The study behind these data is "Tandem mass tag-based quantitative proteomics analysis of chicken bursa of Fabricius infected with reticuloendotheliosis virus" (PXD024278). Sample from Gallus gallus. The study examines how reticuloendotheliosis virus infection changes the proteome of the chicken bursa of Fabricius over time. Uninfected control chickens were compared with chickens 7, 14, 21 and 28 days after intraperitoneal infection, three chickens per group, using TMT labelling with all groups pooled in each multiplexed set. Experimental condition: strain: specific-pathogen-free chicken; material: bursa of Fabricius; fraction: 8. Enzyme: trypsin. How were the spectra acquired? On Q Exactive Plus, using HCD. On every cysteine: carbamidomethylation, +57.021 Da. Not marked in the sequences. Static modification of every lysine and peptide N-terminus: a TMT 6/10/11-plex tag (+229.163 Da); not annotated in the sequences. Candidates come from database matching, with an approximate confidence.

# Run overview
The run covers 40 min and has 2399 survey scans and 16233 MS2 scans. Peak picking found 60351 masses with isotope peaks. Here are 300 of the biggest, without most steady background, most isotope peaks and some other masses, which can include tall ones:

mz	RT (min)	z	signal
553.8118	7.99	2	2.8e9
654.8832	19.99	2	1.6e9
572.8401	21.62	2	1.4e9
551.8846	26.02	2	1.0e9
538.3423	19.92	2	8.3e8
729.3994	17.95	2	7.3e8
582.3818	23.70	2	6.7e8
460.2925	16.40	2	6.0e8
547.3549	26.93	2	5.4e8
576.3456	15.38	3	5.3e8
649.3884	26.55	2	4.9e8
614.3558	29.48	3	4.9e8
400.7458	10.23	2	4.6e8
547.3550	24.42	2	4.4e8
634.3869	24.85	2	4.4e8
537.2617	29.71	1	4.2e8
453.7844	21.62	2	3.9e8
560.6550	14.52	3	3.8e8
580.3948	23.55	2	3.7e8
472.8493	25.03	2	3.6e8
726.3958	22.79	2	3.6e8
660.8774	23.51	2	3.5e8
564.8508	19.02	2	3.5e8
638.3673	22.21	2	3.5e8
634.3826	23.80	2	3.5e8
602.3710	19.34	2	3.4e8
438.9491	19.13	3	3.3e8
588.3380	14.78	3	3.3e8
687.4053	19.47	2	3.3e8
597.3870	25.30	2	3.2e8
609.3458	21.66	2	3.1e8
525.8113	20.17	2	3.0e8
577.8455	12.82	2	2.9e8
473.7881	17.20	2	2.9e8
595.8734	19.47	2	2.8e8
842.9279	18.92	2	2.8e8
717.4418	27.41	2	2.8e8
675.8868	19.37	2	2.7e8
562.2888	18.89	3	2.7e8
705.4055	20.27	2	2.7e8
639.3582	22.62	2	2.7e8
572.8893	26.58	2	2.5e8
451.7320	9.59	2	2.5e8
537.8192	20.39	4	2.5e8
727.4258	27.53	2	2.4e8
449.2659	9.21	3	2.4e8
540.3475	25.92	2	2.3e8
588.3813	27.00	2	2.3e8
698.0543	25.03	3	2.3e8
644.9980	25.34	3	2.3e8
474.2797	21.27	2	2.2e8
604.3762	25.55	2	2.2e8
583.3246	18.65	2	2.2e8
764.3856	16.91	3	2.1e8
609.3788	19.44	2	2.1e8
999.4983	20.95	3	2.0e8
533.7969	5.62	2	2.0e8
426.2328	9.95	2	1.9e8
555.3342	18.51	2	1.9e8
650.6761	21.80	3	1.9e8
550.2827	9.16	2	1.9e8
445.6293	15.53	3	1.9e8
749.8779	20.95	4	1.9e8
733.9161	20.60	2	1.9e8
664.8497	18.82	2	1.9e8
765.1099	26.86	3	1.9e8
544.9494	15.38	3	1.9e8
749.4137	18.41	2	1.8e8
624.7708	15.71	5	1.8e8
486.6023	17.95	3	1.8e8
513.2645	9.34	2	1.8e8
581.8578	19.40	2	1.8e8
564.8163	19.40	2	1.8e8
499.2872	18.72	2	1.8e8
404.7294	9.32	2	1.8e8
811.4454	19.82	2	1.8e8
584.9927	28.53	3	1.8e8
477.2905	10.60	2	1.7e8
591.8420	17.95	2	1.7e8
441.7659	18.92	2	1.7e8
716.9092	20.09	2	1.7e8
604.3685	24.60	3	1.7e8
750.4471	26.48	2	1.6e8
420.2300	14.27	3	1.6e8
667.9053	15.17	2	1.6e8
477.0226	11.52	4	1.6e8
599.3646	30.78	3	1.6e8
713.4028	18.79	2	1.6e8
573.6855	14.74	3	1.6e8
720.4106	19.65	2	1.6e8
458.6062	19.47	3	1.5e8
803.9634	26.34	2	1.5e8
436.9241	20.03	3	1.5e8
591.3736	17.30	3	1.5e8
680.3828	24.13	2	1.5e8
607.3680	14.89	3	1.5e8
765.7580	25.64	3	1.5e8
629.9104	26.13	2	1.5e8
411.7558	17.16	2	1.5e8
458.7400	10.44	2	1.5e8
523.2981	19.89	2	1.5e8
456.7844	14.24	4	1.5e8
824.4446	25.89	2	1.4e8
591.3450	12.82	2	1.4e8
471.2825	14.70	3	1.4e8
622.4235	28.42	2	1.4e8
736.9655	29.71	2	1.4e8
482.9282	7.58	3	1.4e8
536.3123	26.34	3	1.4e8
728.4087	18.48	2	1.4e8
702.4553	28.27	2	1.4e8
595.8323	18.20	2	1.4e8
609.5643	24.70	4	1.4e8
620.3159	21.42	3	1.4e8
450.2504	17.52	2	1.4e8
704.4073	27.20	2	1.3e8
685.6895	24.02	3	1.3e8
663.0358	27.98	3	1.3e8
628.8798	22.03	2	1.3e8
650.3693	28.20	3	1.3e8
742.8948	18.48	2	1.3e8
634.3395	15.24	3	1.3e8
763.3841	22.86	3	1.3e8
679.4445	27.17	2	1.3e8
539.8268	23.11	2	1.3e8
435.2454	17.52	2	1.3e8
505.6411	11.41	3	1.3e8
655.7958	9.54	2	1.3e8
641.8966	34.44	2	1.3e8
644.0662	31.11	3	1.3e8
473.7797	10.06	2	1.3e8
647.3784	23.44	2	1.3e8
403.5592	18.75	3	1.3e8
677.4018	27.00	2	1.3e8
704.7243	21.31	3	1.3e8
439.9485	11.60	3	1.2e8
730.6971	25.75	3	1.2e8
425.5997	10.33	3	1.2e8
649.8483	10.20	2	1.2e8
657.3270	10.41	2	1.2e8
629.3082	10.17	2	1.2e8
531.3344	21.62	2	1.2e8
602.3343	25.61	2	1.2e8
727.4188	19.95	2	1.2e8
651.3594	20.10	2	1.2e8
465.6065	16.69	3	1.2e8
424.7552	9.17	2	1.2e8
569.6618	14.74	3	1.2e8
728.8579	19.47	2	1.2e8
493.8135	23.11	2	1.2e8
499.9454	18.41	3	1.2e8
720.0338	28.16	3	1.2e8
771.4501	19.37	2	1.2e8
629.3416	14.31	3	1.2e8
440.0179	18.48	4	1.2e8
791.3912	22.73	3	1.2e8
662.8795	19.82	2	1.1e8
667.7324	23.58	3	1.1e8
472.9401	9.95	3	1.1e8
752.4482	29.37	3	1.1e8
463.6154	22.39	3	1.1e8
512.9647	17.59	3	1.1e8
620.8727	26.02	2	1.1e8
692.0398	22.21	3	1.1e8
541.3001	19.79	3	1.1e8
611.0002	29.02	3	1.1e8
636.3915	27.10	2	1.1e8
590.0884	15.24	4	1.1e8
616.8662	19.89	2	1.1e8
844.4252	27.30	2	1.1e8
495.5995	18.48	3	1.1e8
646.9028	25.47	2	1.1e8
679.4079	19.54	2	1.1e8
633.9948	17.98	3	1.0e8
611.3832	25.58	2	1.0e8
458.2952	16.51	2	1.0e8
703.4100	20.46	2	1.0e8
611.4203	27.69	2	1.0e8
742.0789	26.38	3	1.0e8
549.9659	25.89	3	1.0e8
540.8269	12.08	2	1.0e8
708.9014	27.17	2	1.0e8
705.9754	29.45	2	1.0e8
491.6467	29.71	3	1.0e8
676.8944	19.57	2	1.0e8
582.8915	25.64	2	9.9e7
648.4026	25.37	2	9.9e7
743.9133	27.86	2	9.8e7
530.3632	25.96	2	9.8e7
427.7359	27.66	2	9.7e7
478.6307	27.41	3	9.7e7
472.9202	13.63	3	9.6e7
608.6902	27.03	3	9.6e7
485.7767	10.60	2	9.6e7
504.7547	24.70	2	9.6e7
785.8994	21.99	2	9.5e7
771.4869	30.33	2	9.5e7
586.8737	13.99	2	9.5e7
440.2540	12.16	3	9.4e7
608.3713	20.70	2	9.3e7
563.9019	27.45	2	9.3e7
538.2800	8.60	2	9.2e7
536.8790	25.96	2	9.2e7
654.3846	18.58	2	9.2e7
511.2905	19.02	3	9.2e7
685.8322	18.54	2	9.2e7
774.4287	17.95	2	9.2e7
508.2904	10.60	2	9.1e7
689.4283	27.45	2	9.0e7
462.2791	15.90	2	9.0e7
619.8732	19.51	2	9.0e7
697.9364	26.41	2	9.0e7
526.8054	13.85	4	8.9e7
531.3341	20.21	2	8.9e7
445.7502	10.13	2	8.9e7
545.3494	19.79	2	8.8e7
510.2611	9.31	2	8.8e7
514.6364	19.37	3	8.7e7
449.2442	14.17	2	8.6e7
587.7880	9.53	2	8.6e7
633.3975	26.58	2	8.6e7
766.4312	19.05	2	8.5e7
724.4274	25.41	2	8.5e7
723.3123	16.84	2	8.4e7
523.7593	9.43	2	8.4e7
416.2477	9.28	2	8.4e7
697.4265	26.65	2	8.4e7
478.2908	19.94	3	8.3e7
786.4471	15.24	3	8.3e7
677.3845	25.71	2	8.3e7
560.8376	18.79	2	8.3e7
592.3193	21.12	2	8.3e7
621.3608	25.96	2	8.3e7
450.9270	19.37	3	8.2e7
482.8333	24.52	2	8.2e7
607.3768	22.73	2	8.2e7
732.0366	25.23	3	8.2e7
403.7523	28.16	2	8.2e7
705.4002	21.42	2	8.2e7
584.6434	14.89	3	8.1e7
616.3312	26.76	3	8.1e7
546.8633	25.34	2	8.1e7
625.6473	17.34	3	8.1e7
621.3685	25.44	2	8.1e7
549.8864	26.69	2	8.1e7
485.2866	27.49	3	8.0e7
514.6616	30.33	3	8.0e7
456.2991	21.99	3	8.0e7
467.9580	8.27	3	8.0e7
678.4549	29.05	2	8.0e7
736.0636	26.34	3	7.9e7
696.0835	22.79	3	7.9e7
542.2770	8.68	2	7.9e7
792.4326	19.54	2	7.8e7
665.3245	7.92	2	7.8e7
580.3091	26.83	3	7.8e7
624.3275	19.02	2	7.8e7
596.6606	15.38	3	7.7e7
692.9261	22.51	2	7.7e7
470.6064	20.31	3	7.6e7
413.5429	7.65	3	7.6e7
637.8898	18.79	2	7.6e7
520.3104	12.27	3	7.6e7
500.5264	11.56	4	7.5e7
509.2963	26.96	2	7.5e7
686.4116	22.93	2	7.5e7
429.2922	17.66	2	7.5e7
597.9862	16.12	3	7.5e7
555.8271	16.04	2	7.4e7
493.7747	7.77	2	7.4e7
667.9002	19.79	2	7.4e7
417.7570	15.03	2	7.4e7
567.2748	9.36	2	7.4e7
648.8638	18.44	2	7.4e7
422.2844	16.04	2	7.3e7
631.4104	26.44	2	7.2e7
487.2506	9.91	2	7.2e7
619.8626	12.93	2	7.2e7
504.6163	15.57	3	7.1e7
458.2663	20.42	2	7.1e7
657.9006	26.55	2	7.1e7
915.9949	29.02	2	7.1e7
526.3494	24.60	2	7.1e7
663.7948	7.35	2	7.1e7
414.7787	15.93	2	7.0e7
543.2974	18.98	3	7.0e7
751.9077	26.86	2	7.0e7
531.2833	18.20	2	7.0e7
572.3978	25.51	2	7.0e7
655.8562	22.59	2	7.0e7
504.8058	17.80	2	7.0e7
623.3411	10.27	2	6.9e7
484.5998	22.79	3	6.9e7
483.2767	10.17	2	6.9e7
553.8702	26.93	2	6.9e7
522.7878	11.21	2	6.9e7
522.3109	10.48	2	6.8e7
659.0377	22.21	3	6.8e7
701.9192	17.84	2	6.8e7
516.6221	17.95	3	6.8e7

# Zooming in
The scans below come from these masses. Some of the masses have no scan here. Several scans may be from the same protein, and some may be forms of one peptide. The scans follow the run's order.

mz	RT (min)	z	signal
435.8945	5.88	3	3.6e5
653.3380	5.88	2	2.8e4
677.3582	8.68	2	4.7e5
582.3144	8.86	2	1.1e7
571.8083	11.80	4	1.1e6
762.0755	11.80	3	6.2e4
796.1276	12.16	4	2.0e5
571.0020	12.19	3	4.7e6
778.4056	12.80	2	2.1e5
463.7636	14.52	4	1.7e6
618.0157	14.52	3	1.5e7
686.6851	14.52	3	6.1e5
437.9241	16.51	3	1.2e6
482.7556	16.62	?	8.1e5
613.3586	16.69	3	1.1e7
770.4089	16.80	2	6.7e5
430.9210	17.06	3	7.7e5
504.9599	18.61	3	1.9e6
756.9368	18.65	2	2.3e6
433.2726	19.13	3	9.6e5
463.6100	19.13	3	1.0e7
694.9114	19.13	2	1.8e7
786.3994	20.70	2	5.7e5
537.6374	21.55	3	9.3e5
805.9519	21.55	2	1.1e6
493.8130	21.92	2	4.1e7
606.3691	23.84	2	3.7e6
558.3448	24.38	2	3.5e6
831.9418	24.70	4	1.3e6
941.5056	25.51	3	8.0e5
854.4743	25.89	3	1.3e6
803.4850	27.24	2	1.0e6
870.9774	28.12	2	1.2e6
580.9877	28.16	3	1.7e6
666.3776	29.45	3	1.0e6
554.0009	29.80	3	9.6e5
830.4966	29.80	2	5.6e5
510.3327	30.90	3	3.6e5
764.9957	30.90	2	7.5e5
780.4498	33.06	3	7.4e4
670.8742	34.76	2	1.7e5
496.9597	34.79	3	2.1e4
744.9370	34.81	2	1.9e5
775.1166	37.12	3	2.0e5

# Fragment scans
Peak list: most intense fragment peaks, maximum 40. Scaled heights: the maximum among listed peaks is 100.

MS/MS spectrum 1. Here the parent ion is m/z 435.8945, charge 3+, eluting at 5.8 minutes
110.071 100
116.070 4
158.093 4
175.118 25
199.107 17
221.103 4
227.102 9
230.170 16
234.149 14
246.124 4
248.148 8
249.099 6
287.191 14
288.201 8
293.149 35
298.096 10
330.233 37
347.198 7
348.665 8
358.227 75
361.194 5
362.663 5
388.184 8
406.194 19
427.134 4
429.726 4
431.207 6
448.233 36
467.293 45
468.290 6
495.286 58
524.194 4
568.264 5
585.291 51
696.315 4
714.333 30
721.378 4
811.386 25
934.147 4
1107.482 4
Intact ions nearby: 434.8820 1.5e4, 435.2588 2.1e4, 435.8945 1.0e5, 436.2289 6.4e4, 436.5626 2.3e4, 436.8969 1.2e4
Matched peaks: 110.071 H immonium, 158.093 y1-NH3, 175.118 y1, 199.107 internal PE-CO, 227.102 internal PE, 230.170 tag ion, 248.148 b3²⁺, 287.191 b1, 288.201 y2, 293.149 y4²⁺, 298.096 internal HC, 330.233 a2, 348.665 y5-H2O²⁺, 358.227 b2, 361.194 b5²⁺, 406.194 y6²⁺, 429.726 b6²⁺, 431.207 y3-NH3, 448.233 y3, 467.293 a3, 495.286 b3, 524.194 internal PEHC, 568.264 y4-NH3, 585.291 y4, 714.333 y5, 721.378 b5, 811.386 y6
Ranked matches:
- GAHPEHCIR [0.99]
From: N-acetylglucosamine-6-phosphate deacetylase (AMDHD2, F1P5J8)

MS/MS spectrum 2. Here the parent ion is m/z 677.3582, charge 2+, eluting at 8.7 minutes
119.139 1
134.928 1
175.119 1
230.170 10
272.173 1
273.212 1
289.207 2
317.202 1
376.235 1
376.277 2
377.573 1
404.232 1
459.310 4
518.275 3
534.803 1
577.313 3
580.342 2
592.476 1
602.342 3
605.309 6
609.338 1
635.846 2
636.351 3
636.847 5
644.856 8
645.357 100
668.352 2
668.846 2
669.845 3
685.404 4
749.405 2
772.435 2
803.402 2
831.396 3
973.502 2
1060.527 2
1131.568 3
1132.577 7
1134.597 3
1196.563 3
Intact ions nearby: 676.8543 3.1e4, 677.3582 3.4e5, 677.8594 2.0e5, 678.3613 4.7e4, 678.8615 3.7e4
Matched peaks: 230.170 tag ion, 289.207 a1, 317.202 b1, 376.235 a2, 376.277 y1, 404.232 b2, 459.310 y2-CH4SO, 518.275 b3, 577.313 a4, 605.309 b4, 645.357 prec-CH4SO²⁺, 668.352 prec-H2O²⁺, 668.846 prec-NH3²⁺, 685.404 y4-CH4SO, 749.405 y4, 772.435 y5-CH4SO, 803.402 a6, 831.396 b6
Ranked matches:
- SSNSPEM[+15.9949]K [0.90]
From: ADAM like decysin 1 (ADAMDEC1, A0A8V0ZFU0)

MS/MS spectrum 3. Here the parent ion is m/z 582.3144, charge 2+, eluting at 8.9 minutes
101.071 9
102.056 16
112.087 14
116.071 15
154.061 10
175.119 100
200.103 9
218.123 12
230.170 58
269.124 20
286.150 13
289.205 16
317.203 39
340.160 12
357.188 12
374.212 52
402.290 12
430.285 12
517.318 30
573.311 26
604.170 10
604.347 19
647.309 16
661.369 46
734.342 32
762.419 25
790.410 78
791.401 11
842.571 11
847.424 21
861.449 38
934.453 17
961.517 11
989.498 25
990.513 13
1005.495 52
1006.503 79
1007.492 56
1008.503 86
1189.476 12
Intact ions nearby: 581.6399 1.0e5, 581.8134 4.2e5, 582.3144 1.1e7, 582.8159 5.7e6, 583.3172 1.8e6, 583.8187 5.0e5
Matched peaks: 101.071 Q immonium, 102.056 E immonium, 112.087 R-NH3 immonium, 175.119 y1, 200.103 internal AQ, 230.170 tag ion, 286.150 y2-NH3, 289.205 a1, 317.203 b1, 357.188 y3-NH3, 374.212 y3, 402.290 a2, 430.285 b2, 517.318 b3, 573.311 prec-H2O²⁺, 604.347 b4, 647.309 y6, 661.369 b5, 734.342 y7, 762.419 a6, 790.410 b6, 847.424 y8, 861.449 b7, 961.517 a8, 989.498 b8
Ranked matches:
- SLSSGEAQR [0.99]
From: Phosphoacetylglucosamine mutase (PGM3, A0A8V0X823)

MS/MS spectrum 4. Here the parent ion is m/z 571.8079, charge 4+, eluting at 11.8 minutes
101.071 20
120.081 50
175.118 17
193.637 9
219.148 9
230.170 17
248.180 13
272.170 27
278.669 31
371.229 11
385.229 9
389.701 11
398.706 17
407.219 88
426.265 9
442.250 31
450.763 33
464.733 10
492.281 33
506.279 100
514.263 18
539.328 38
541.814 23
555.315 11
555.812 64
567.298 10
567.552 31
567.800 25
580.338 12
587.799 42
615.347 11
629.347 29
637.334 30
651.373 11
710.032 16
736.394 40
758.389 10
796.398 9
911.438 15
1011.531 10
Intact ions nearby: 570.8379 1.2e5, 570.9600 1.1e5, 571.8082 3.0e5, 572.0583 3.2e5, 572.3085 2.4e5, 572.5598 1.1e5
Matched peaks: 101.071 Q immonium, 120.081 F immonium, 175.118 y1, 193.637 b1²⁺, 230.170 tag ion, 272.170 y2, 278.669 y4²⁺, 385.229 b6²⁺, 398.706 y6-NH3²⁺, 407.219 y6²⁺, 426.265 b2-NH3, 442.250 b7²⁺, 464.733 y7²⁺, 506.279 b8²⁺, 514.263 y8²⁺, 555.812 b9²⁺, 567.552 prec-NH3⁴⁺, 567.800 prec-NH3⁴⁺ 13C, 580.338 b4-NH3, 587.799 y9²⁺, 629.347 b10²⁺, 637.334 y10²⁺, 651.373 b5-NH3, 736.394 b12²⁺, 758.389 y12²⁺, 796.398 y6-NH3, 911.438 y7-NH3
Ranked matches:
- RGPGATNQVFVDQEQRPR [0.99]
From: ADAM like decysin 1 (ADAMDEC1, A0A8V0ZFU0)

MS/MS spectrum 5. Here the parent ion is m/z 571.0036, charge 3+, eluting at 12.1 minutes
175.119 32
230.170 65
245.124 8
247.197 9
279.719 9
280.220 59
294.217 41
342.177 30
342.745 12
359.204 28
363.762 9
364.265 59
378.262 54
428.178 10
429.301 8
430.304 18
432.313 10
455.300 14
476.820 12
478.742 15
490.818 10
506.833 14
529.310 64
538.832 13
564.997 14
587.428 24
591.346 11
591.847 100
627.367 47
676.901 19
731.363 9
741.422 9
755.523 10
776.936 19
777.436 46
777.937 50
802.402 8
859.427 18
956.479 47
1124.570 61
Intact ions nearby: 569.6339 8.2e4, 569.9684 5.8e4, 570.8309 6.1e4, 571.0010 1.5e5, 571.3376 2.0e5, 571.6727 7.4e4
Matched peaks: 175.119 y1, 230.170 tag ion, 245.124 y2-NH3, 294.217 b1²⁺, 342.177 y3-NH3, 342.745 b2²⁺, 359.204 y3, 378.262 b3²⁺, 428.178 internal PGASD, 455.300 b5²⁺, 478.742 y10²⁺, 490.818 b6²⁺, 529.310 y5, 564.997 prec-H2O³⁺, 587.428 b1, 591.847 b8²⁺, 627.367 b9²⁺, 676.901 b10²⁺, 731.363 y7, 755.523 b3, 802.402 y8, 859.427 y9, 956.479 y10, 1124.570 y12
Ranked matches:
- KPAPGASDAVPSR [0.99]
From: Elongation factor for RNA polymerase II (ELL, Q5ZLS5)

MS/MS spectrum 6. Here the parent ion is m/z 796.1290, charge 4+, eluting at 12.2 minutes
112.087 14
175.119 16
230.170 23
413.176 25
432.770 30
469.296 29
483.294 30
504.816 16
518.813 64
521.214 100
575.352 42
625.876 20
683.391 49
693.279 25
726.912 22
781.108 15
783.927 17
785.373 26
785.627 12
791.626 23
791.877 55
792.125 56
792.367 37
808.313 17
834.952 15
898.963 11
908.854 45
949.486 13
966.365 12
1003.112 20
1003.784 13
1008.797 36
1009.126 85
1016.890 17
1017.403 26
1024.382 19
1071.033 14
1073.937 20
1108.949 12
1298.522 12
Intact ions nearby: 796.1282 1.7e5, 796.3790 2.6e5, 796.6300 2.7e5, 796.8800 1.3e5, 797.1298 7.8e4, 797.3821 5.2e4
Matched peaks: 112.087 R-NH3 immonium, 175.119 y1, 230.170 tag ion, 413.176 y6²⁺, 432.770 b3²⁺, 483.294 b4²⁺, 518.813 b5²⁺, 521.214 y8²⁺, 575.352 b6²⁺, 625.876 b7²⁺, 683.391 b8²⁺, 693.279 y11²⁺, 726.912 b9²⁺, 783.927 b10²⁺, 791.626 prec-H2O⁴⁺, 791.877 prec-NH3⁴⁺, 792.125 prec-NH3⁴⁺ 13C, 808.313 y13²⁺, 898.963 b12²⁺, 908.854 y15²⁺, 949.486 b13²⁺, 966.365 y16²⁺, 1003.112 b22³⁺, 1016.890 y17²⁺, 1024.382 y8-NH3, 1071.033 b15²⁺, 1108.949 y19²⁺
Ranked matches:
- KYNTALTDSNTETQDSESSCCRR [0.99]
From: Sentrin-specific protease 6 (SENP6, A0A8V0XL74)

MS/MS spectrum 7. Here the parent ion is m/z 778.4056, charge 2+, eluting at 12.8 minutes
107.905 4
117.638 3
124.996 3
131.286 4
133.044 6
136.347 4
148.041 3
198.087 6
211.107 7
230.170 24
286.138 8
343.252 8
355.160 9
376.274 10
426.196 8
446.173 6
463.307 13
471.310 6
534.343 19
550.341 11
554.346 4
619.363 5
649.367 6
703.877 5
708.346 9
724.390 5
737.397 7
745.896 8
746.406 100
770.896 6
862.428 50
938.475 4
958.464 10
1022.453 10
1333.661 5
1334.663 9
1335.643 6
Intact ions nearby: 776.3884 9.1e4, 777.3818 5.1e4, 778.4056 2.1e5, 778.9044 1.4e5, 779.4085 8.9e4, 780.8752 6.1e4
Matched peaks: 230.170 tag ion, 343.252 b1, 376.274 y1, 471.310 b2, 534.343 y3, 554.346 b3-CH4SO, 649.367 y4, 746.406 prec-CH4SO²⁺, 958.464 b7-CH4SO, 1022.453 b7
Ranked matches:
- LQM[+15.9949]SSDDGTK [0.99]
From: Alpha-1-syntrophin (SNTA1, A0A8V0ZGJ3)

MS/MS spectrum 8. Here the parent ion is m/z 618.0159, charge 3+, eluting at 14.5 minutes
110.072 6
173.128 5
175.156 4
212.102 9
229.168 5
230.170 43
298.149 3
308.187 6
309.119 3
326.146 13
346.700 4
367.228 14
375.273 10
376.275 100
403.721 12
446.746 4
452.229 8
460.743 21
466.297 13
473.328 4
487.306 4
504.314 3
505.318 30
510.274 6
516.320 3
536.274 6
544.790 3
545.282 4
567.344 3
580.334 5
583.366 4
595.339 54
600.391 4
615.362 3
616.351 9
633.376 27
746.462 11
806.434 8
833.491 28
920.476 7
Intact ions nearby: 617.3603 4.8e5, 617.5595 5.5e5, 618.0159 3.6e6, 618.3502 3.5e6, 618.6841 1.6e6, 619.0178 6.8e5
Matched peaks: 110.072 H immonium, 212.102 internal PN, 230.170 tag ion, 308.187 y3-H2O²⁺, 326.146 internal PNN, 346.700 b4²⁺, 367.228 b1, 376.275 y1, 403.721 b5²⁺, 452.229 b6-NH3²⁺, 460.743 b6²⁺, 466.297 b2, 487.306 y2-H2O, 505.318 y2, 510.274 b7²⁺, 544.790 b8-H2O²⁺, 545.282 b8-NH3²⁺, 567.344 a3, 595.339 b3, 615.362 y3-H2O, 616.351 y3-NH3, 633.376 y3, 746.462 y4, 806.434 b5, 833.491 y5, 920.476 b6
Ranked matches:
- HVEPNNVSIQEK [0.99]
From: Hydroxyacylglutathione hydrolase, mitochondrial (HAGH, Q5ZI23)

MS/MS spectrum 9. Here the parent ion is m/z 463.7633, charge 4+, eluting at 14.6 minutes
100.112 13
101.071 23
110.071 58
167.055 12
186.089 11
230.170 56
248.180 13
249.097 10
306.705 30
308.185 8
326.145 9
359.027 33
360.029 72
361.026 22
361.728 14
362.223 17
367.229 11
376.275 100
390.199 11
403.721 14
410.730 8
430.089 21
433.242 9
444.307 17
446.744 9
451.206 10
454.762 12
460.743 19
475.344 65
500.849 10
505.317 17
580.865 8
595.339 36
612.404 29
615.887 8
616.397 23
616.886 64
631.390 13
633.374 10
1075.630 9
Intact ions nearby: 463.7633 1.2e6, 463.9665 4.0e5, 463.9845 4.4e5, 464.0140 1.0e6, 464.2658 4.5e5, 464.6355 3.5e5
The same neutral mass as scan 8, in a different charge state and at about the same time. The peaks in common include that scan's b1, b3, b5²⁺, b6²⁺, y1, y2 and y3.
Matched peaks: 101.071 Q immonium, 110.071 H immonium, 230.170 tag ion, 308.185 y3-H2O²⁺, 326.145 internal PNN, 367.229 b1, 376.275 y1, 403.721 b5²⁺, 460.743 b6²⁺, 505.317 y2, 595.339 b3, 633.374 y3
Ranked matches:
- HVEPNNVSIQEK [0.99]
From: Hydroxyacylglutathione hydrolase, mitochondrial (HAGH, Q5ZI23)

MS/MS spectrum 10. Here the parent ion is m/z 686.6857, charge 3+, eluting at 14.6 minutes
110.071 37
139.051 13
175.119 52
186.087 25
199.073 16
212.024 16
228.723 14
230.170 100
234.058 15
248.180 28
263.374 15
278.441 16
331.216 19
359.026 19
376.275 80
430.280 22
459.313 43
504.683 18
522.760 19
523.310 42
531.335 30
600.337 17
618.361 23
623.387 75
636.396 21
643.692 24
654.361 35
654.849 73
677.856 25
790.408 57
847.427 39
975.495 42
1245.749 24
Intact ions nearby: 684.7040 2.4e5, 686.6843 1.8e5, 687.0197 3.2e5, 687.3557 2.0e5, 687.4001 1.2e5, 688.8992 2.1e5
Matched peaks: 230.170 tag ion, 331.216 b1, 376.275 y1, 430.280 b2, 459.313 y2-CH4SO, 523.310 y2, 531.335 b3, 618.361 b4, 636.396 y3, 790.408 b6, 847.427 b7, 975.495 b8
Ranked matches:
- TVTSGDGQSEGSSLM[+15.9949]K [0.99]
From: Oxidation resistance protein 1 (OXR1, A0A8V0YI40)

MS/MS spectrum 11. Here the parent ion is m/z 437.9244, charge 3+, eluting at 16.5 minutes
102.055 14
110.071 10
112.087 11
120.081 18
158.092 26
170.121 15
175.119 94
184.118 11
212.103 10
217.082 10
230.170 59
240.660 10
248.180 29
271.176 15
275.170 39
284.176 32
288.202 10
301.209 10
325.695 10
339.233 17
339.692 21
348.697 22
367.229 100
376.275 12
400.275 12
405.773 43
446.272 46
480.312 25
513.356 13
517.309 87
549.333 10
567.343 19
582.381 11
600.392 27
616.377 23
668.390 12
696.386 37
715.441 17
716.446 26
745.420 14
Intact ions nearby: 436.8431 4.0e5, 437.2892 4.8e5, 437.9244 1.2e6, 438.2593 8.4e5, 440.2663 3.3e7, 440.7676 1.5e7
Matched peaks: 102.055 E immonium, 110.071 H immonium, 112.087 R-NH3 immonium, 158.092 y1-NH3, 175.119 y1, 184.118 b1²⁺, 217.082 internal SE, 230.170 tag ion, 240.660 b2²⁺, 271.176 y2-NH3, 275.170 b3-H2O²⁺, 284.176 b3²⁺, 288.202 y2, 339.233 a1, 339.692 b4-H2O²⁺, 348.697 b4²⁺, 367.229 b1, 446.272 y4, 480.312 b2, 517.309 y5, 549.333 b3-H2O, 567.343 b3, 616.377 y6, 668.390 a4, 696.386 b4, 745.420 y7
Ranked matches:
- HLSEVASALR [0.99]
From: Autophagy-related protein 9 (ATG9A, E1BVB2)

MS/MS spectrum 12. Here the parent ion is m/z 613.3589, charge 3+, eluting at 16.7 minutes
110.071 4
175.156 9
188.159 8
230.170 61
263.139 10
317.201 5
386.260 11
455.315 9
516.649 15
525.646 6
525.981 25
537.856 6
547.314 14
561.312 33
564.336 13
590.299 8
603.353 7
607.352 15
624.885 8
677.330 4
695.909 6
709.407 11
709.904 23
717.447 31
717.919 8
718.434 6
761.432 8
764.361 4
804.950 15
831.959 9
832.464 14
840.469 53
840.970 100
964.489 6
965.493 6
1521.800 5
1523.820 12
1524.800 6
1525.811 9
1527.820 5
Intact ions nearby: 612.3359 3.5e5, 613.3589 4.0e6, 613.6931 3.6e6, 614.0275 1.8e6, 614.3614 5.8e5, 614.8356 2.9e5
Matched peaks: 230.170 tag ion, 263.139 y2, 317.201 b1, 537.856 y5²⁺, 561.312 b7²⁺, 590.299 b4, 607.352 prec-H2O³⁺, 624.885 y7²⁺, 677.330 b5, 709.407 y9-NH3²⁺, 717.447 y4, 717.919 y9²⁺, 761.432 y10²⁺, 764.361 b6
Ranked matches:
- SSGESSKPKPF [0.99]
From: NSFL1 cofactor p47 (NSFL1C, Q5ZK10)

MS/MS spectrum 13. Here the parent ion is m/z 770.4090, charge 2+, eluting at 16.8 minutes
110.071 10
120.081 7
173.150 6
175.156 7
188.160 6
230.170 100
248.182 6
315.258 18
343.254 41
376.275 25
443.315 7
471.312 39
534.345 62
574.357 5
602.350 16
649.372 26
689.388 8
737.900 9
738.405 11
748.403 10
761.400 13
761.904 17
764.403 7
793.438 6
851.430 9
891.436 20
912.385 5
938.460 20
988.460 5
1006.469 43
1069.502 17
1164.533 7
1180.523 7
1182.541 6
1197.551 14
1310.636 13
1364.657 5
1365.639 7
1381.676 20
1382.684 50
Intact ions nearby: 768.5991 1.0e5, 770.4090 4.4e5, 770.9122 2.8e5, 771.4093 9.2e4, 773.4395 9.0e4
Against scan 7, this peptide measures about 15.99 Da lighter. Recurring here: scan 7's b1, b2, y1, y3 and y4. Moved by the same mass: that scan's b7 to 1006.469.
Matched peaks: 230.170 tag ion, 315.258 a1, 343.254 b1, 376.275 y1, 443.315 a2, 471.312 b2, 534.345 y3, 574.357 a3, 602.350 b3, 649.372 y4, 689.388 b4, 761.400 prec-H2O²⁺, 761.904 prec-H2O²⁺ 13C, 764.403 y5, 851.430 y6, 891.436 b6, 938.460 y7, 988.460 b7-H2O, 1006.469 b7, 1069.502 y8, 1164.533 b9, 1180.523 y9-NH3, 1197.551 y9
Ranked matches:
- LQMSSDDGTK [0.99]
From: Alpha-1-syntrophin (SNTA1, A0A8V0ZGJ3)

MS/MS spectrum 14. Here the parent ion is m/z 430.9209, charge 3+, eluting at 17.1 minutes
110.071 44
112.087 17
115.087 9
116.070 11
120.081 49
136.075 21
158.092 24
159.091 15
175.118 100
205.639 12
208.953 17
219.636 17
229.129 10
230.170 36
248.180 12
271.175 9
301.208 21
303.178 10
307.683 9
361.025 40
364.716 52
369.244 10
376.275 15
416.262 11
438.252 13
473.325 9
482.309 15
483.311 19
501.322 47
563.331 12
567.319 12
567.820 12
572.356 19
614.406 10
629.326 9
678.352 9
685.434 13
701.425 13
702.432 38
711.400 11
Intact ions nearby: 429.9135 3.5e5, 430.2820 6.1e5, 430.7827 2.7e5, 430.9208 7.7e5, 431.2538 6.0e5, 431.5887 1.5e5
Matched peaks: 112.087 R-NH3 immonium, 120.081 F immonium, 158.092 y1-NH3, 175.118 y1, 230.170 tag ion, 303.178 y2, 364.716 b4²⁺, 416.262 y3, 438.252 b5²⁺, 563.331 y4, 678.352 y5, 711.400 b4-NH3
Ranked matches:
- RVQDFLQR [0.95]
From: Rho guanine nucleotide exchange factor 3 (Arhgef3, Q5ZLX4)

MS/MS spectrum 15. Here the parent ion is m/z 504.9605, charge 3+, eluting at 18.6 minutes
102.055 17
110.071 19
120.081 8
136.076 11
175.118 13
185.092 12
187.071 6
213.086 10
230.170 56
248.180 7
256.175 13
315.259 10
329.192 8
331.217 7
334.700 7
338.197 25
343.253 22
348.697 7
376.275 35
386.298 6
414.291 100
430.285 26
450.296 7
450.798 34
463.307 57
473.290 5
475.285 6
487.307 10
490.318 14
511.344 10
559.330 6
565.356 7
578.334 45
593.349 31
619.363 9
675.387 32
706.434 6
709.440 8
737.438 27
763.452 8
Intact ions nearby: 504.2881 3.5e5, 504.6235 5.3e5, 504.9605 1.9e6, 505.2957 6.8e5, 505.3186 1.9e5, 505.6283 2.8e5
Matched peaks: 102.055 E immonium, 185.092 internal PD-CO, 213.086 internal PD, 230.170 tag ion, 315.259 a1, 329.192 y4-H2O²⁺, 338.197 y4²⁺, 343.253 b1, 376.275 y1, 386.298 a2, 414.291 b2, 463.307 y2, 511.344 b3, 578.334 y3, 675.387 y4, 709.440 a5, 737.438 b5
Ranked matches:
- IAPPETPDSK [0.99]
From: Insulin-like growth factor 2 mRNA-binding protein 1 (IGF2BP1, O42254)

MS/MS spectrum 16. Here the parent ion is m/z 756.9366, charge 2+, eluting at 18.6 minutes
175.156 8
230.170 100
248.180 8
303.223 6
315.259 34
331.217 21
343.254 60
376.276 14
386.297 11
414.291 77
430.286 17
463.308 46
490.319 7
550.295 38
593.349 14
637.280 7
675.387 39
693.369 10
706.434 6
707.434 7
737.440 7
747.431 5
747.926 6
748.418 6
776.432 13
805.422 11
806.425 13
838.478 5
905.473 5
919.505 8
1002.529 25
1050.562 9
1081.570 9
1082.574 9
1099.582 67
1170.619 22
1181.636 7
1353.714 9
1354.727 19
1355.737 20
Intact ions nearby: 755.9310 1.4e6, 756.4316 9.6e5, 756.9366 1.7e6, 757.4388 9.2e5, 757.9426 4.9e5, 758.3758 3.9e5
The same neutral mass as scan 15, in a different charge state and at about the same time. Shared peaks include that scan's b1, b2, b5, y1, y2 and y4.
Matched peaks: 230.170 tag ion, 315.259 a1, 343.254 b1, 376.276 y1, 386.297 a2, 414.291 b2, 463.308 y2, 550.295 y8²⁺, 637.280 internal PPETPD, 675.387 y4, 737.440 b5, 747.926 prec-H2O²⁺, 748.418 prec-NH3²⁺, 776.432 y5, 838.478 b6, 905.473 y6, 1002.529 y7, 1050.562 b8, 1081.570 y8-H2O, 1082.574 y8-H2O 13C, 1099.582 y8, 1170.619 y9
Ranked matches:
- IAPPETPDSK [0.99]
From: Insulin-like growth factor 2 mRNA-binding protein 1 (IGF2BP1, O42254)

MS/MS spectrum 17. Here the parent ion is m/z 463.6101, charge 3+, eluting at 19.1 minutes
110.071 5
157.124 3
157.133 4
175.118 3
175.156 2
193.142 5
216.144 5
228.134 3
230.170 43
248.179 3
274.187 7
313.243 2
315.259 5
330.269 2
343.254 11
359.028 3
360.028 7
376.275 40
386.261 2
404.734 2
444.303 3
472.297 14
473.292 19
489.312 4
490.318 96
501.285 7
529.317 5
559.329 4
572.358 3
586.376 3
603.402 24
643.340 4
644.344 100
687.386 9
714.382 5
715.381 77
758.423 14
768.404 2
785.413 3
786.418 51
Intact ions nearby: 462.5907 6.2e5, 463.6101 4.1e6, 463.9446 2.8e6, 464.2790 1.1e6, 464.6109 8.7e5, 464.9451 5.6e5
Matched peaks: 228.134 internal LN, 230.170 tag ion, 315.259 a1, 343.254 b1, 376.275 y1, 444.303 a2, 472.297 b2, 473.292 y2-NH3, 490.318 y2, 529.317 b3, 586.376 y3-NH3, 603.402 y3, 644.344 b4, 687.386 a5, 715.381 b5, 758.423 a6, 768.404 b6-H2O, 786.418 b6
Ranked matches:
- LEGDAALNK [0.99]
From: SGT1 homolog, MIS12 kinetochore complex assembly cochaperone (SUGT1, A0A8V0X843)

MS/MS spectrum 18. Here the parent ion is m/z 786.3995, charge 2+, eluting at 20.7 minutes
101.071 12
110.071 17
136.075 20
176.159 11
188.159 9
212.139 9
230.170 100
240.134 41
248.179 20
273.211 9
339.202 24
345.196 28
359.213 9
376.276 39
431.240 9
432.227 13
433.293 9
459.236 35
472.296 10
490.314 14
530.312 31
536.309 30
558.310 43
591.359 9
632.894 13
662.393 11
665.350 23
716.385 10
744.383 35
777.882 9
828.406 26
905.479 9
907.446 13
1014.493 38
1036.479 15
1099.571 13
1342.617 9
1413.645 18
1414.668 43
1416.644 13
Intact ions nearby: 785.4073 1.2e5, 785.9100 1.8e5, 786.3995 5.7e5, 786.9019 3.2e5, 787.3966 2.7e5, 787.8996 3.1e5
Matched peaks: 136.075 Y immonium, 230.170 tag ion, 345.196 b1, 376.276 y1, 431.240 a2, 459.236 b2, 530.312 a3, 536.309 y2, 558.310 b3, 665.350 y3, 744.383 b4, 777.882 prec-NH3²⁺, 828.406 y4, 907.446 b5, 1014.493 y5, 1036.479 b6
Ranked matches:
- DNVWYECK [0.99]
From: Sentrin-specific protease 6 (SENP6, A0A8V0XL74)

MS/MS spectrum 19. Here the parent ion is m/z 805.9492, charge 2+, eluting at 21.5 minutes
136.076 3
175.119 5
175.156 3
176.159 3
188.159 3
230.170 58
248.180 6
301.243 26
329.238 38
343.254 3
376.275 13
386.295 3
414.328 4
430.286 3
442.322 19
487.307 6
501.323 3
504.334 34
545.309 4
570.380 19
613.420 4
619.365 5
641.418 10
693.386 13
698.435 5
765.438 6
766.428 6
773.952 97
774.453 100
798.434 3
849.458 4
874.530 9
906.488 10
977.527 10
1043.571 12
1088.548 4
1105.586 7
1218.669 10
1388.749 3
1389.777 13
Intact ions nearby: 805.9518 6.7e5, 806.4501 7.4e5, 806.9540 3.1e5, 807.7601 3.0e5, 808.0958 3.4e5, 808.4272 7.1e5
Matched peaks: 230.170 tag ion, 301.243 a1, 329.238 b1, 376.275 y1, 414.328 a2, 442.322 b2, 487.307 y2-NH3, 504.334 y2, 570.380 b3, 613.420 a4, 619.365 y3, 641.418 b4, 698.435 b5, 766.428 y4, 773.952 prec-CH4SO²⁺, 774.453 prec-CH4SO²⁺ 13C, 906.488 y6-CH4SO, 977.527 y7-CH4SO, 1043.571 b8-CH4SO, 1105.586 y8-CH4SO, 1218.669 y9-CH4SO
Ranked matches:
- VIQAGM[+15.9949]FDQK [0.99]
From: SWI/SNF related, matrix associated, actin dependent regulator of chromatin, subfamily a, member 2 (SMARCA2, A0A1D5PC01)

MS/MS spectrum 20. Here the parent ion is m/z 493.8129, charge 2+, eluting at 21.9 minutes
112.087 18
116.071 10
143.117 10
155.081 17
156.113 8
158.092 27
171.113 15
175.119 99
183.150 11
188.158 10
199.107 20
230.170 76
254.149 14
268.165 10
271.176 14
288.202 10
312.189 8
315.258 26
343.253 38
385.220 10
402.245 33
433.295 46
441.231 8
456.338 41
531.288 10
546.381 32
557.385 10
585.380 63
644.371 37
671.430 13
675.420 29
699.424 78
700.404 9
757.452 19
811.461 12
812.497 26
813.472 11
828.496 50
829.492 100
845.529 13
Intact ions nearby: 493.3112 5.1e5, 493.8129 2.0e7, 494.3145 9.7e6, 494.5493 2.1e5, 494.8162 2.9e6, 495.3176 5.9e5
Matched peaks: 112.087 R-NH3 immonium, 158.092 y1-NH3, 175.119 y1, 230.170 tag ion, 271.176 y2-NH3, 288.202 y2, 315.258 a1, 343.253 b1, 456.338 b2, 531.288 y5, 644.371 y6, 671.430 a5, 699.424 b5
Ranked matches:
- LLGEGLR [0.25]
- LLEGGLR [0.25]
- other [0.50]
From: URB1 ribosome biogenesis homolog (URB1, A0A8V0Y8Q5), if the peptide is right

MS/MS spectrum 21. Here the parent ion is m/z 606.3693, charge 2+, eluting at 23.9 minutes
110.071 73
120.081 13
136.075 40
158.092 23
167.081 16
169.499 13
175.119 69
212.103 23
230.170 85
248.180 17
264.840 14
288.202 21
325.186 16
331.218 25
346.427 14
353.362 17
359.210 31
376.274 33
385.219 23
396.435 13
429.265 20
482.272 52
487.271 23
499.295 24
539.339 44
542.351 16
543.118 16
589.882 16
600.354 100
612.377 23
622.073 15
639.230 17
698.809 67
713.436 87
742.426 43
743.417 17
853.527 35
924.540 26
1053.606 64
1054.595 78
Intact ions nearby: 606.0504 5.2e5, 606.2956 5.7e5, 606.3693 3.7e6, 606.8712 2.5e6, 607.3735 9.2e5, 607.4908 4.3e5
Matched peaks: 158.092 y1-NH3, 175.119 y1, 212.103 internal PN, 230.170 tag ion, 288.202 y2, 325.186 internal LPN, 331.218 a1, 359.210 b1, 385.219 y3-NH3, 482.272 y4-NH3, 487.271 b2, 499.295 y4, 600.354 b3, 612.377 y5, 713.436 b4, 853.527 y7, 924.540 b6
Ranked matches:
- EQLLPNLR [0.99]
From: Pterin-4-alpha-carbinolamine dehydratase (PCBD1, O73930)

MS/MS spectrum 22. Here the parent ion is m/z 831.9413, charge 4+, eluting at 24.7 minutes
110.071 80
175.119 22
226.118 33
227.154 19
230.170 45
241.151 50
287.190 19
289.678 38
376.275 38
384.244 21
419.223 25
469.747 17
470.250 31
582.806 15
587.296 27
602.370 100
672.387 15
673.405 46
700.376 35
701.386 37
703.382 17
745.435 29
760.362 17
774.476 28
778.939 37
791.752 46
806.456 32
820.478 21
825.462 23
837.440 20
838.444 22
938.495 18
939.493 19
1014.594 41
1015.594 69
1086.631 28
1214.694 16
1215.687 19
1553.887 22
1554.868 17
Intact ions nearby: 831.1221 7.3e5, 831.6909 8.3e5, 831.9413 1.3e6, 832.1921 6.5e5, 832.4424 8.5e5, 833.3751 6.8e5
Matched peaks: 110.071 H immonium, 230.170 tag ion, 287.190 b1, 376.275 y1, 384.244 b2, 602.370 y3, 673.405 y4, 745.435 b10²⁺, 760.362 y11²⁺, 774.476 b6, 791.752 b18³⁺, 820.478 y5
Ranked matches:
- GPPPPVPCTKPAFSHTQDMFAPEK via the M+1 peak [0.75]
- GPPPPVPCTKPAFSHTQ[+0.9840]DMFAPEK [0.15]
From: ADAM like decysin 1 (ADAMDEC1, A0A8V0ZFU0)

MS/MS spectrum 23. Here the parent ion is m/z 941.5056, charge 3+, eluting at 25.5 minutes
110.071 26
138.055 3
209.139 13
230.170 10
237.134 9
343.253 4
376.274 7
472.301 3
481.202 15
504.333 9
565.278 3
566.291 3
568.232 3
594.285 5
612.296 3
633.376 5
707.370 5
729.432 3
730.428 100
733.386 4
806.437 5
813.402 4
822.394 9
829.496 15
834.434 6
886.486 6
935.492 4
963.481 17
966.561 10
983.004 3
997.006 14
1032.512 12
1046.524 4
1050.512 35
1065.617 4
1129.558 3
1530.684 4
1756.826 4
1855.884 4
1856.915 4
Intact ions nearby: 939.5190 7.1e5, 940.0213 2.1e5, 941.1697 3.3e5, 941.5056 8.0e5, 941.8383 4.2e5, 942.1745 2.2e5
Matched peaks: 110.071 H immonium, 209.139 internal VH-CO, 230.170 tag ion, 237.134 internal VH, 343.253 b1, 376.274 y1, 472.301 b2, 481.202 internal PPGGGD, 504.333 y3, 633.376 y4, 730.428 y5, 733.386 b5, 829.496 y6, 834.434 b6, 886.486 y16²⁺, 935.492 prec-NH3³⁺, 963.481 b7, 966.561 y7, 997.006 b18²⁺, 1032.512 b8-H2O, 1050.512 b8, 1065.617 y8, 1129.558 b9-H2O
Ranked matches:
- LESSSTESPPGGGDLLVHVPEGAK via the M+1 peak [0.99]
From: Autophagy-related protein 9 (ATG9A, E1BVB2)

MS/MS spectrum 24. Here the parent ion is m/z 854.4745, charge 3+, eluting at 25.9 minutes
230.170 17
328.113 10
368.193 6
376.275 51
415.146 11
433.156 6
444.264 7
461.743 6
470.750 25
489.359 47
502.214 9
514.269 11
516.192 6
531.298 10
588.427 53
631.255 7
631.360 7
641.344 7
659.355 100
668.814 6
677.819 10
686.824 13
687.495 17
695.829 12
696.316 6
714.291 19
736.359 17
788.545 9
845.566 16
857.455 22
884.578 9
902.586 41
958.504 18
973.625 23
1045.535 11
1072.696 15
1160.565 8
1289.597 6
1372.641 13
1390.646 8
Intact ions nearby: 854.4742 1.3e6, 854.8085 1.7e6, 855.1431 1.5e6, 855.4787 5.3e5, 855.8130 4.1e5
Matched peaks: 230.170 tag ion, 376.275 y1, 433.156 internal TSDE, 444.264 b2, 489.359 y2, 502.214 internal PTTSD, 531.298 b3, 588.427 y3, 631.255 internal PTTSDE, 631.360 a4, 641.344 b4-H2O, 659.355 b4, 687.495 y4, 788.545 y5, 845.566 y6, 857.455 b6, 884.578 y7-H2O, 902.586 y7, 958.504 b7, 973.625 y8, 1045.535 b8, 1072.696 y9, 1160.565 b9, 1289.597 b10, 1372.641 b11-H2O, 1390.646 b11
Ranked matches:
- DVSQPTTSDETVVAGGTVVLK [0.99]
From: Cell adhesion molecule 3 (CADM3, A0A8V1A9X6)

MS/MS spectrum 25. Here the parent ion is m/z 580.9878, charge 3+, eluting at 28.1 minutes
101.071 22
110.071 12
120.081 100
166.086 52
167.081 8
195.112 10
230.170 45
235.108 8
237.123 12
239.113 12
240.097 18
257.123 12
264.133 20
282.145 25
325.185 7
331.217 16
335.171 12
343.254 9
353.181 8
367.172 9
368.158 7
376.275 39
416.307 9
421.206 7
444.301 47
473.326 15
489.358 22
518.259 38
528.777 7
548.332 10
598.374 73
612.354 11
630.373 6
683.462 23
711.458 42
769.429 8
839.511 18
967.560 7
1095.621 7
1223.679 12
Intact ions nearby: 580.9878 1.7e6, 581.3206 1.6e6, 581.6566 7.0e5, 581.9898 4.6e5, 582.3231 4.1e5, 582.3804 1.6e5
Matched peaks: 101.071 Q immonium, 120.081 F immonium, 166.086 y1, 195.112 internal PP, 230.170 tag ion, 237.123 y2, 257.123 internal QQ, 264.133 internal PPS-H2O, 282.145 internal PPS, 331.217 b1, 353.181 internal PPSA, 416.307 a2, 421.206 y4, 444.301 b2, 518.259 y5, 598.374 b4, 683.462 a5, 711.458 b5, 839.511 b6
Ranked matches:
- TLPGIQQQQPPSAF [0.99]
From: SWI/SNF related, matrix associated, actin dependent regulator of chromatin, subfamily a, member 2 (SMARCA2, A0A1D5PC01)

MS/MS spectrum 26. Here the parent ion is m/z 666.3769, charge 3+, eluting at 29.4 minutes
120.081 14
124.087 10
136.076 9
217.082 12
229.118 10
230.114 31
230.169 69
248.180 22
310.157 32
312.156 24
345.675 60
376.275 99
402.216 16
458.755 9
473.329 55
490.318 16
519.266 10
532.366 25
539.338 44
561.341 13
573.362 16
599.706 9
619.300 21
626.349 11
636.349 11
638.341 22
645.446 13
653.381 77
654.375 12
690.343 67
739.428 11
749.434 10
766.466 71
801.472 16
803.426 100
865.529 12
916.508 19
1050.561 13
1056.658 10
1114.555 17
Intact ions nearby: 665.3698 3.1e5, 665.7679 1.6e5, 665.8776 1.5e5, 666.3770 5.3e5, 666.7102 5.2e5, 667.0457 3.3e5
Matched peaks: 136.076 Y immonium, 217.082 internal DT, 229.118 internal ID, 230.169 tag ion, 376.275 y1, 539.338 y2, 619.300 b3, 636.349 y3-NH3, 653.381 y3, 690.343 b4, 739.428 b5-CH4SO, 749.434 y4-NH3, 766.466 y4, 803.426 b5, 865.529 y5, 916.508 b6
Ranked matches:
- QM[+15.9949]NAIIDTVINYK [0.99]
From: SWI/SNF related, matrix associated, actin dependent regulator of chromatin, subfamily a, member 2 (SMARCA2, A0A1D5PC01)

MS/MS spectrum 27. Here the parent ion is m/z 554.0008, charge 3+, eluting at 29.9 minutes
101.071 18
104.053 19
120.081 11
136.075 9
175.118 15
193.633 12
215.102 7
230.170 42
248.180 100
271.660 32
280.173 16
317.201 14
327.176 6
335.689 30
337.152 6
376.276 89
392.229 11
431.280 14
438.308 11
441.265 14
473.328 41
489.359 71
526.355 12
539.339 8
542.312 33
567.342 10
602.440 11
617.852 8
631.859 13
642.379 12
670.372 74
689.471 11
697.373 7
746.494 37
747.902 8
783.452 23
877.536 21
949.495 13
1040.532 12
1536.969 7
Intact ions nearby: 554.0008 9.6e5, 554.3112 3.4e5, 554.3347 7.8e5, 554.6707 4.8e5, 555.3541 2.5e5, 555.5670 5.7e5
Matched peaks: 101.071 Q immonium, 104.053 M immonium, 230.170 tag ion, 317.201 b1, 376.276 y1, 489.359 y2, 542.312 b3, 602.440 y3, 642.379 a4, 670.372 b4, 689.471 y4, 746.494 y5, 783.452 b5, 877.536 y6, 1040.532 b8-H2O
Ranked matches:
- SPQQIMGSLIK [0.99]
From: Nuclear prelamin A recognition factor-like protein (NARFL, A0A8V0Z7C1)

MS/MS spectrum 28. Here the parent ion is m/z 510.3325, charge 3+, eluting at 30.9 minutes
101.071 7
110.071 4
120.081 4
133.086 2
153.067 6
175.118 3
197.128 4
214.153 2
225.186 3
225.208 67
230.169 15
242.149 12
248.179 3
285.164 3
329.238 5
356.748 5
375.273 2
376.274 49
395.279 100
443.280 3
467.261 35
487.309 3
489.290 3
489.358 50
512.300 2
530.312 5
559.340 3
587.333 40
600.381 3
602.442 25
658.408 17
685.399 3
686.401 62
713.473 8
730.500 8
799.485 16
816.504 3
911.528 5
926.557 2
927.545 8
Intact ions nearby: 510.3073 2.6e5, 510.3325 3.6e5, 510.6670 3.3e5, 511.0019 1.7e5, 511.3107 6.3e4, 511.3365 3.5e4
Matched peaks: 101.071 Q immonium, 214.153 internal LQ-CO, 230.169 tag ion, 242.149 internal LQ, 329.238 b1, 376.274 y1, 443.280 b2, 489.358 y2, 512.300 b3-H2O, 530.312 b3, 559.340 a4, 587.333 b4, 602.442 y3, 658.408 a5, 686.401 b5, 713.473 y4-NH3, 730.500 y4, 799.485 b6, 927.545 b7
Ranked matches:
- VNSGVLQLLK [0.99]
From: URB1 ribosome biogenesis homolog (URB1, A0A8V0Y8Q5)

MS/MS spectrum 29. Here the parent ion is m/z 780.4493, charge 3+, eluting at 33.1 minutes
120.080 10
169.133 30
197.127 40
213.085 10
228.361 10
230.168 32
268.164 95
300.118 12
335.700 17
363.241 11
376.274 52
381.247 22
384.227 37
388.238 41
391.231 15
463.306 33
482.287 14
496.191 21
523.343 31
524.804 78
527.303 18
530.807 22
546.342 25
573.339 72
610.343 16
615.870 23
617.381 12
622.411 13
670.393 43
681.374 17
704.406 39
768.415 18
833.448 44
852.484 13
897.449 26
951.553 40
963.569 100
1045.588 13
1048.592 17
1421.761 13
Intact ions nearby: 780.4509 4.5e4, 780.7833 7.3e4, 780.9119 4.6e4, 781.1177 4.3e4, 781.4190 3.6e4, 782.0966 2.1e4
Matched peaks: 230.168 tag ion, 268.164 internal PVA, 376.274 y1, 381.247 internal PVAL, 391.231 internal PPPV, 463.306 y2, 546.342 y3-CH4SO, 573.339 b3, 610.343 y3, 617.381 y4-CH4SO, 670.393 b4, 681.374 y4, 704.406 y5-CH4SO, 768.415 y5, 833.448 y6-CH4SO, 897.449 y6, 963.569 b7
Ranked matches:
- TIEPPPVPVALVESAM[+15.9949]SK [0.99]
From: Histone-lysine N-methyltransferase SETD1B (SETD1B, Q5F3P8)

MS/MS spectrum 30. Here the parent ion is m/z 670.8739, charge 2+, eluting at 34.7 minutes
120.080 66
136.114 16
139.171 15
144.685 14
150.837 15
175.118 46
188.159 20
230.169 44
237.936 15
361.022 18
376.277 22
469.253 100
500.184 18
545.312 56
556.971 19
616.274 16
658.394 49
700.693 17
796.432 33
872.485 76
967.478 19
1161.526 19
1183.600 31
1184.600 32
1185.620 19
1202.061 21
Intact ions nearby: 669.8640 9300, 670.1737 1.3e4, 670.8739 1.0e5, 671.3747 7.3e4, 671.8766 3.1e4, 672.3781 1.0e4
Matched peaks: 120.080 F immonium, 175.118 y1, 230.169 tag ion, 469.253 y3, 545.312 b3, 658.394 b4, 796.432 y6, 872.485 b6
Ranked matches:
- SLDIVDFFR [0.65]
- other [0.35]
From: Autophagy-related protein 9 (ATG9A, E1BVB2), if the peptide is right

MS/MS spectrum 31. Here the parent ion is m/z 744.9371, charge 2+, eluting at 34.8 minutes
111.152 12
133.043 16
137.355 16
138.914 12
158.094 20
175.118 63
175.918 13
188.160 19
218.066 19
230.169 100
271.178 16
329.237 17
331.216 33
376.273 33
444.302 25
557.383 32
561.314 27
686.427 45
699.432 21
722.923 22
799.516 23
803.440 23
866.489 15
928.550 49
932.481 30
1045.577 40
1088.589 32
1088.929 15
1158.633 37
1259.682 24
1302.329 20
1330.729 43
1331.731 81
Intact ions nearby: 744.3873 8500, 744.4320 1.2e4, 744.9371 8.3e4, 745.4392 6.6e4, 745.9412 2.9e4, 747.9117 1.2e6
Matched peaks: 133.043 C(cam) immonium, 158.094 y1-NH3, 175.118 y1, 230.169 tag ion, 271.178 y2-NH3, 331.216 b1, 444.302 b2, 557.383 b3, 561.314 y4, 686.427 b4, 799.516 b5, 803.440 y6, 928.550 b6, 932.481 y7, 1045.577 y8, 1088.589 b7
Ranked matches:
- TLIELECLLR [0.99]
From: Centrosomal protein 152 (CEP152, A0A8V0ZMG6)

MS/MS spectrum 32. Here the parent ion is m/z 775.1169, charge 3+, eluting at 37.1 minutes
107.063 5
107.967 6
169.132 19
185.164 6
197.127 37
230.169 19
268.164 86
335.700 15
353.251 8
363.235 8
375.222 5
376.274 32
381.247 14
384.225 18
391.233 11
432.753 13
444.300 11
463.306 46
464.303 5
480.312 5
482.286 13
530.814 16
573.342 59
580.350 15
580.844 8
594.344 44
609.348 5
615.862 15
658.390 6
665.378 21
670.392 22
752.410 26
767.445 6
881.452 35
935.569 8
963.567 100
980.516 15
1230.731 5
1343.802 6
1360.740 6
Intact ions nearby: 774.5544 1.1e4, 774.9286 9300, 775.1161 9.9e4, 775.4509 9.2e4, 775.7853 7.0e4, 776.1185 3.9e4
Relative to scan 29, the neutral mass is about 16.00 Da lighter. Shared peaks include that scan's b3, b4, b7, y1 and y2. Shifted by that mass: scan 29's y3 to 594.344, y4 to 665.378, y5 to 752.410, y6 to 881.452.
Matched peaks: 169.132 internal PV-CO, 197.127 internal PV, 230.169 tag ion, 268.164 internal PVA, 376.274 y1, 381.247 internal PVAL, 391.233 internal PPPV, 444.300 b2, 463.306 y2, 480.312 internal PVALV, 573.342 b3, 594.344 y3, 665.378 y4, 670.392 b4, 752.410 y5, 767.445 b5, 881.452 y6, 935.569 a7, 963.567 b7, 980.516 y7, 1230.731 b10, 1343.802 b11, 1360.740 y11
Ranked matches:
- TIEPPPVPVALVESAMSK [0.99]
From: Histone-lysine N-methyltransferase SETD1B (SETD1B, Q5F3P8)

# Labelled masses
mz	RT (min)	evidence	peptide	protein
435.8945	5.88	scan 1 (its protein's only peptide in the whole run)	GAHPEHCIR	AMDHD2 (rests on one peptide)
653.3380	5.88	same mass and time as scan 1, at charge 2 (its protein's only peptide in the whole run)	GAHPEHCIR	AMDHD2 (rests on one peptide)
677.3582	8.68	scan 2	SSNSPEM[+15.9949]K	ADAMDEC1
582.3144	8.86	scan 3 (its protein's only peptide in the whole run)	SLSSGEAQR	PGM3 (rests on one peptide)
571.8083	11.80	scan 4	RGPGATNQVFVDQEQRPR	ADAMDEC1
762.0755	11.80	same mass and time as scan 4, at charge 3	RGPGATNQVFVDQEQRPR	ADAMDEC1
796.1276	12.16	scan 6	KYNTALTDSNTETQDSESSCCRR	SENP6
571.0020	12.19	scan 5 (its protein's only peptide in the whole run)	KPAPGASDAVPSR	ELL (rests on one peptide)
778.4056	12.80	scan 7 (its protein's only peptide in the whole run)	LQM[+15.9949]SSDDGTK	SNTA1 (rests on one peptide)
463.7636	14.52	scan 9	HVEPNNVSIQEK	HAGH
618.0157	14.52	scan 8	HVEPNNVSIQEK	HAGH
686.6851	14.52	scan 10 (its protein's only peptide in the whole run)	TVTSGDGQSEGSSLM[+15.9949]K	OXR1 (rests on one peptide)
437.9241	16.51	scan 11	HLSEVASALR	ATG9A
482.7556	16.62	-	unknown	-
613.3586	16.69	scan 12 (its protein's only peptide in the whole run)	SSGESSKPKPF	NSFL1C (rests on one peptide)
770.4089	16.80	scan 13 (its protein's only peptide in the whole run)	LQMSSDDGTK	SNTA1 (rests on one peptide)
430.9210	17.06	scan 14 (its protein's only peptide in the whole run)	RVQDFLQR	Arhgef3 (rests on one peptide)
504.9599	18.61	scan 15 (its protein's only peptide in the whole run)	IAPPETPDSK	IGF2BP1 (rests on one peptide)
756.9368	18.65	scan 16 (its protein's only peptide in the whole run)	IAPPETPDSK	IGF2BP1 (rests on one peptide)
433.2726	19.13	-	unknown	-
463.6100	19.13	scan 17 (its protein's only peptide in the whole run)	LEGDAALNK	SUGT1 (rests on one peptide)
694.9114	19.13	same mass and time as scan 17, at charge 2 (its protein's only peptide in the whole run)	LEGDAALNK	SUGT1 (rests on one peptide)
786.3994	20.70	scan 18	DNVWYECK	SENP6
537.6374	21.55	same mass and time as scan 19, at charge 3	VIQAGM[+15.9949]FDQK	SMARCA2
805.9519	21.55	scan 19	VIQAGM[+15.9949]FDQK	SMARCA2
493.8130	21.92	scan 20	LLGEGLR (only a guess)	URB1, if the peptide is right
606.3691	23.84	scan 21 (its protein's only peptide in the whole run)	EQLLPNLR	PCBD1 (rests on one peptide)
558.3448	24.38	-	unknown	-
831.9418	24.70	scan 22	GPPPPVPCTKPAFSHTQDMFAPEK via the M+1 peak (uncertain)	ADAMDEC1
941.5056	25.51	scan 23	LESSSTESPPGGGDLLVHVPEGAK via the M+1 peak	ATG9A
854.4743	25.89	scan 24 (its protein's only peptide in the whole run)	DVSQPTTSDETVVAGGTVVLK	CADM3 (rests on one peptide)
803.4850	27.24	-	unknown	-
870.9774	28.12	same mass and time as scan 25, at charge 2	TLPGIQQQQPPSAF	SMARCA2
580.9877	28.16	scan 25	TLPGIQQQQPPSAF	SMARCA2
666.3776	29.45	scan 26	QM[+15.9949]NAIIDTVINYK	SMARCA2
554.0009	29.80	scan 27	SPQQIMGSLIK	NARFL
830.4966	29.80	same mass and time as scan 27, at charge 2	SPQQIMGSLIK	NARFL
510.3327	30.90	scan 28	VNSGVLQLLK	URB1
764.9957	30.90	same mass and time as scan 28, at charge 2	VNSGVLQLLK	URB1
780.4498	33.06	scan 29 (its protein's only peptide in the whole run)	TIEPPPVPVALVESAM[+15.9949]SK	SETD1B (rests on one peptide)
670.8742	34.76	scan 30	SLDIVDFFR (uncertain)	ATG9A, if the peptide is right
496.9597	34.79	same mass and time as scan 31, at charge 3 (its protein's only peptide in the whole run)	TLIELECLLR	CEP152 (rests on one peptide)
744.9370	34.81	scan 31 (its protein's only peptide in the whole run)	TLIELECLLR	CEP152 (rests on one peptide)
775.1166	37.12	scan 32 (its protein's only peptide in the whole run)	TIEPPPVPVALVESAMSK	SETD1B (rests on one peptide)

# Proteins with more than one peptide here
- Scans 2, 4 and 22: 3 peptides of ADAM like decysin 1 (ADAMDEC1, A0A8V0ZFU0). These scans cover residues 188-195, 697-714 and 754-777 of its 804 residues.
- Scans 6 and 18: 2 peptides of Sentrin-specific protease 6 (SENP6, A0A8V0XL74). These scans cover residues 570-577 and 871-893 of its 1153 residues.
- Scans 11 and 23: 2 peptides of Autophagy-related protein 9 (ATG9A, E1BVB2). These scans cover residues 11-34 and 643-652 of its 850 residues. Scan 30 may belong here too.
- Scans 19, 25 and 26: 3 peptides of SWI/SNF related, matrix associated, actin dependent regulator of chromatin, subfamily a, member 2 (SMARCA2, A0A1D5PC01). These scans cover residues 209-222, 1194-1203 and 1382-1394 of its 1568 residues.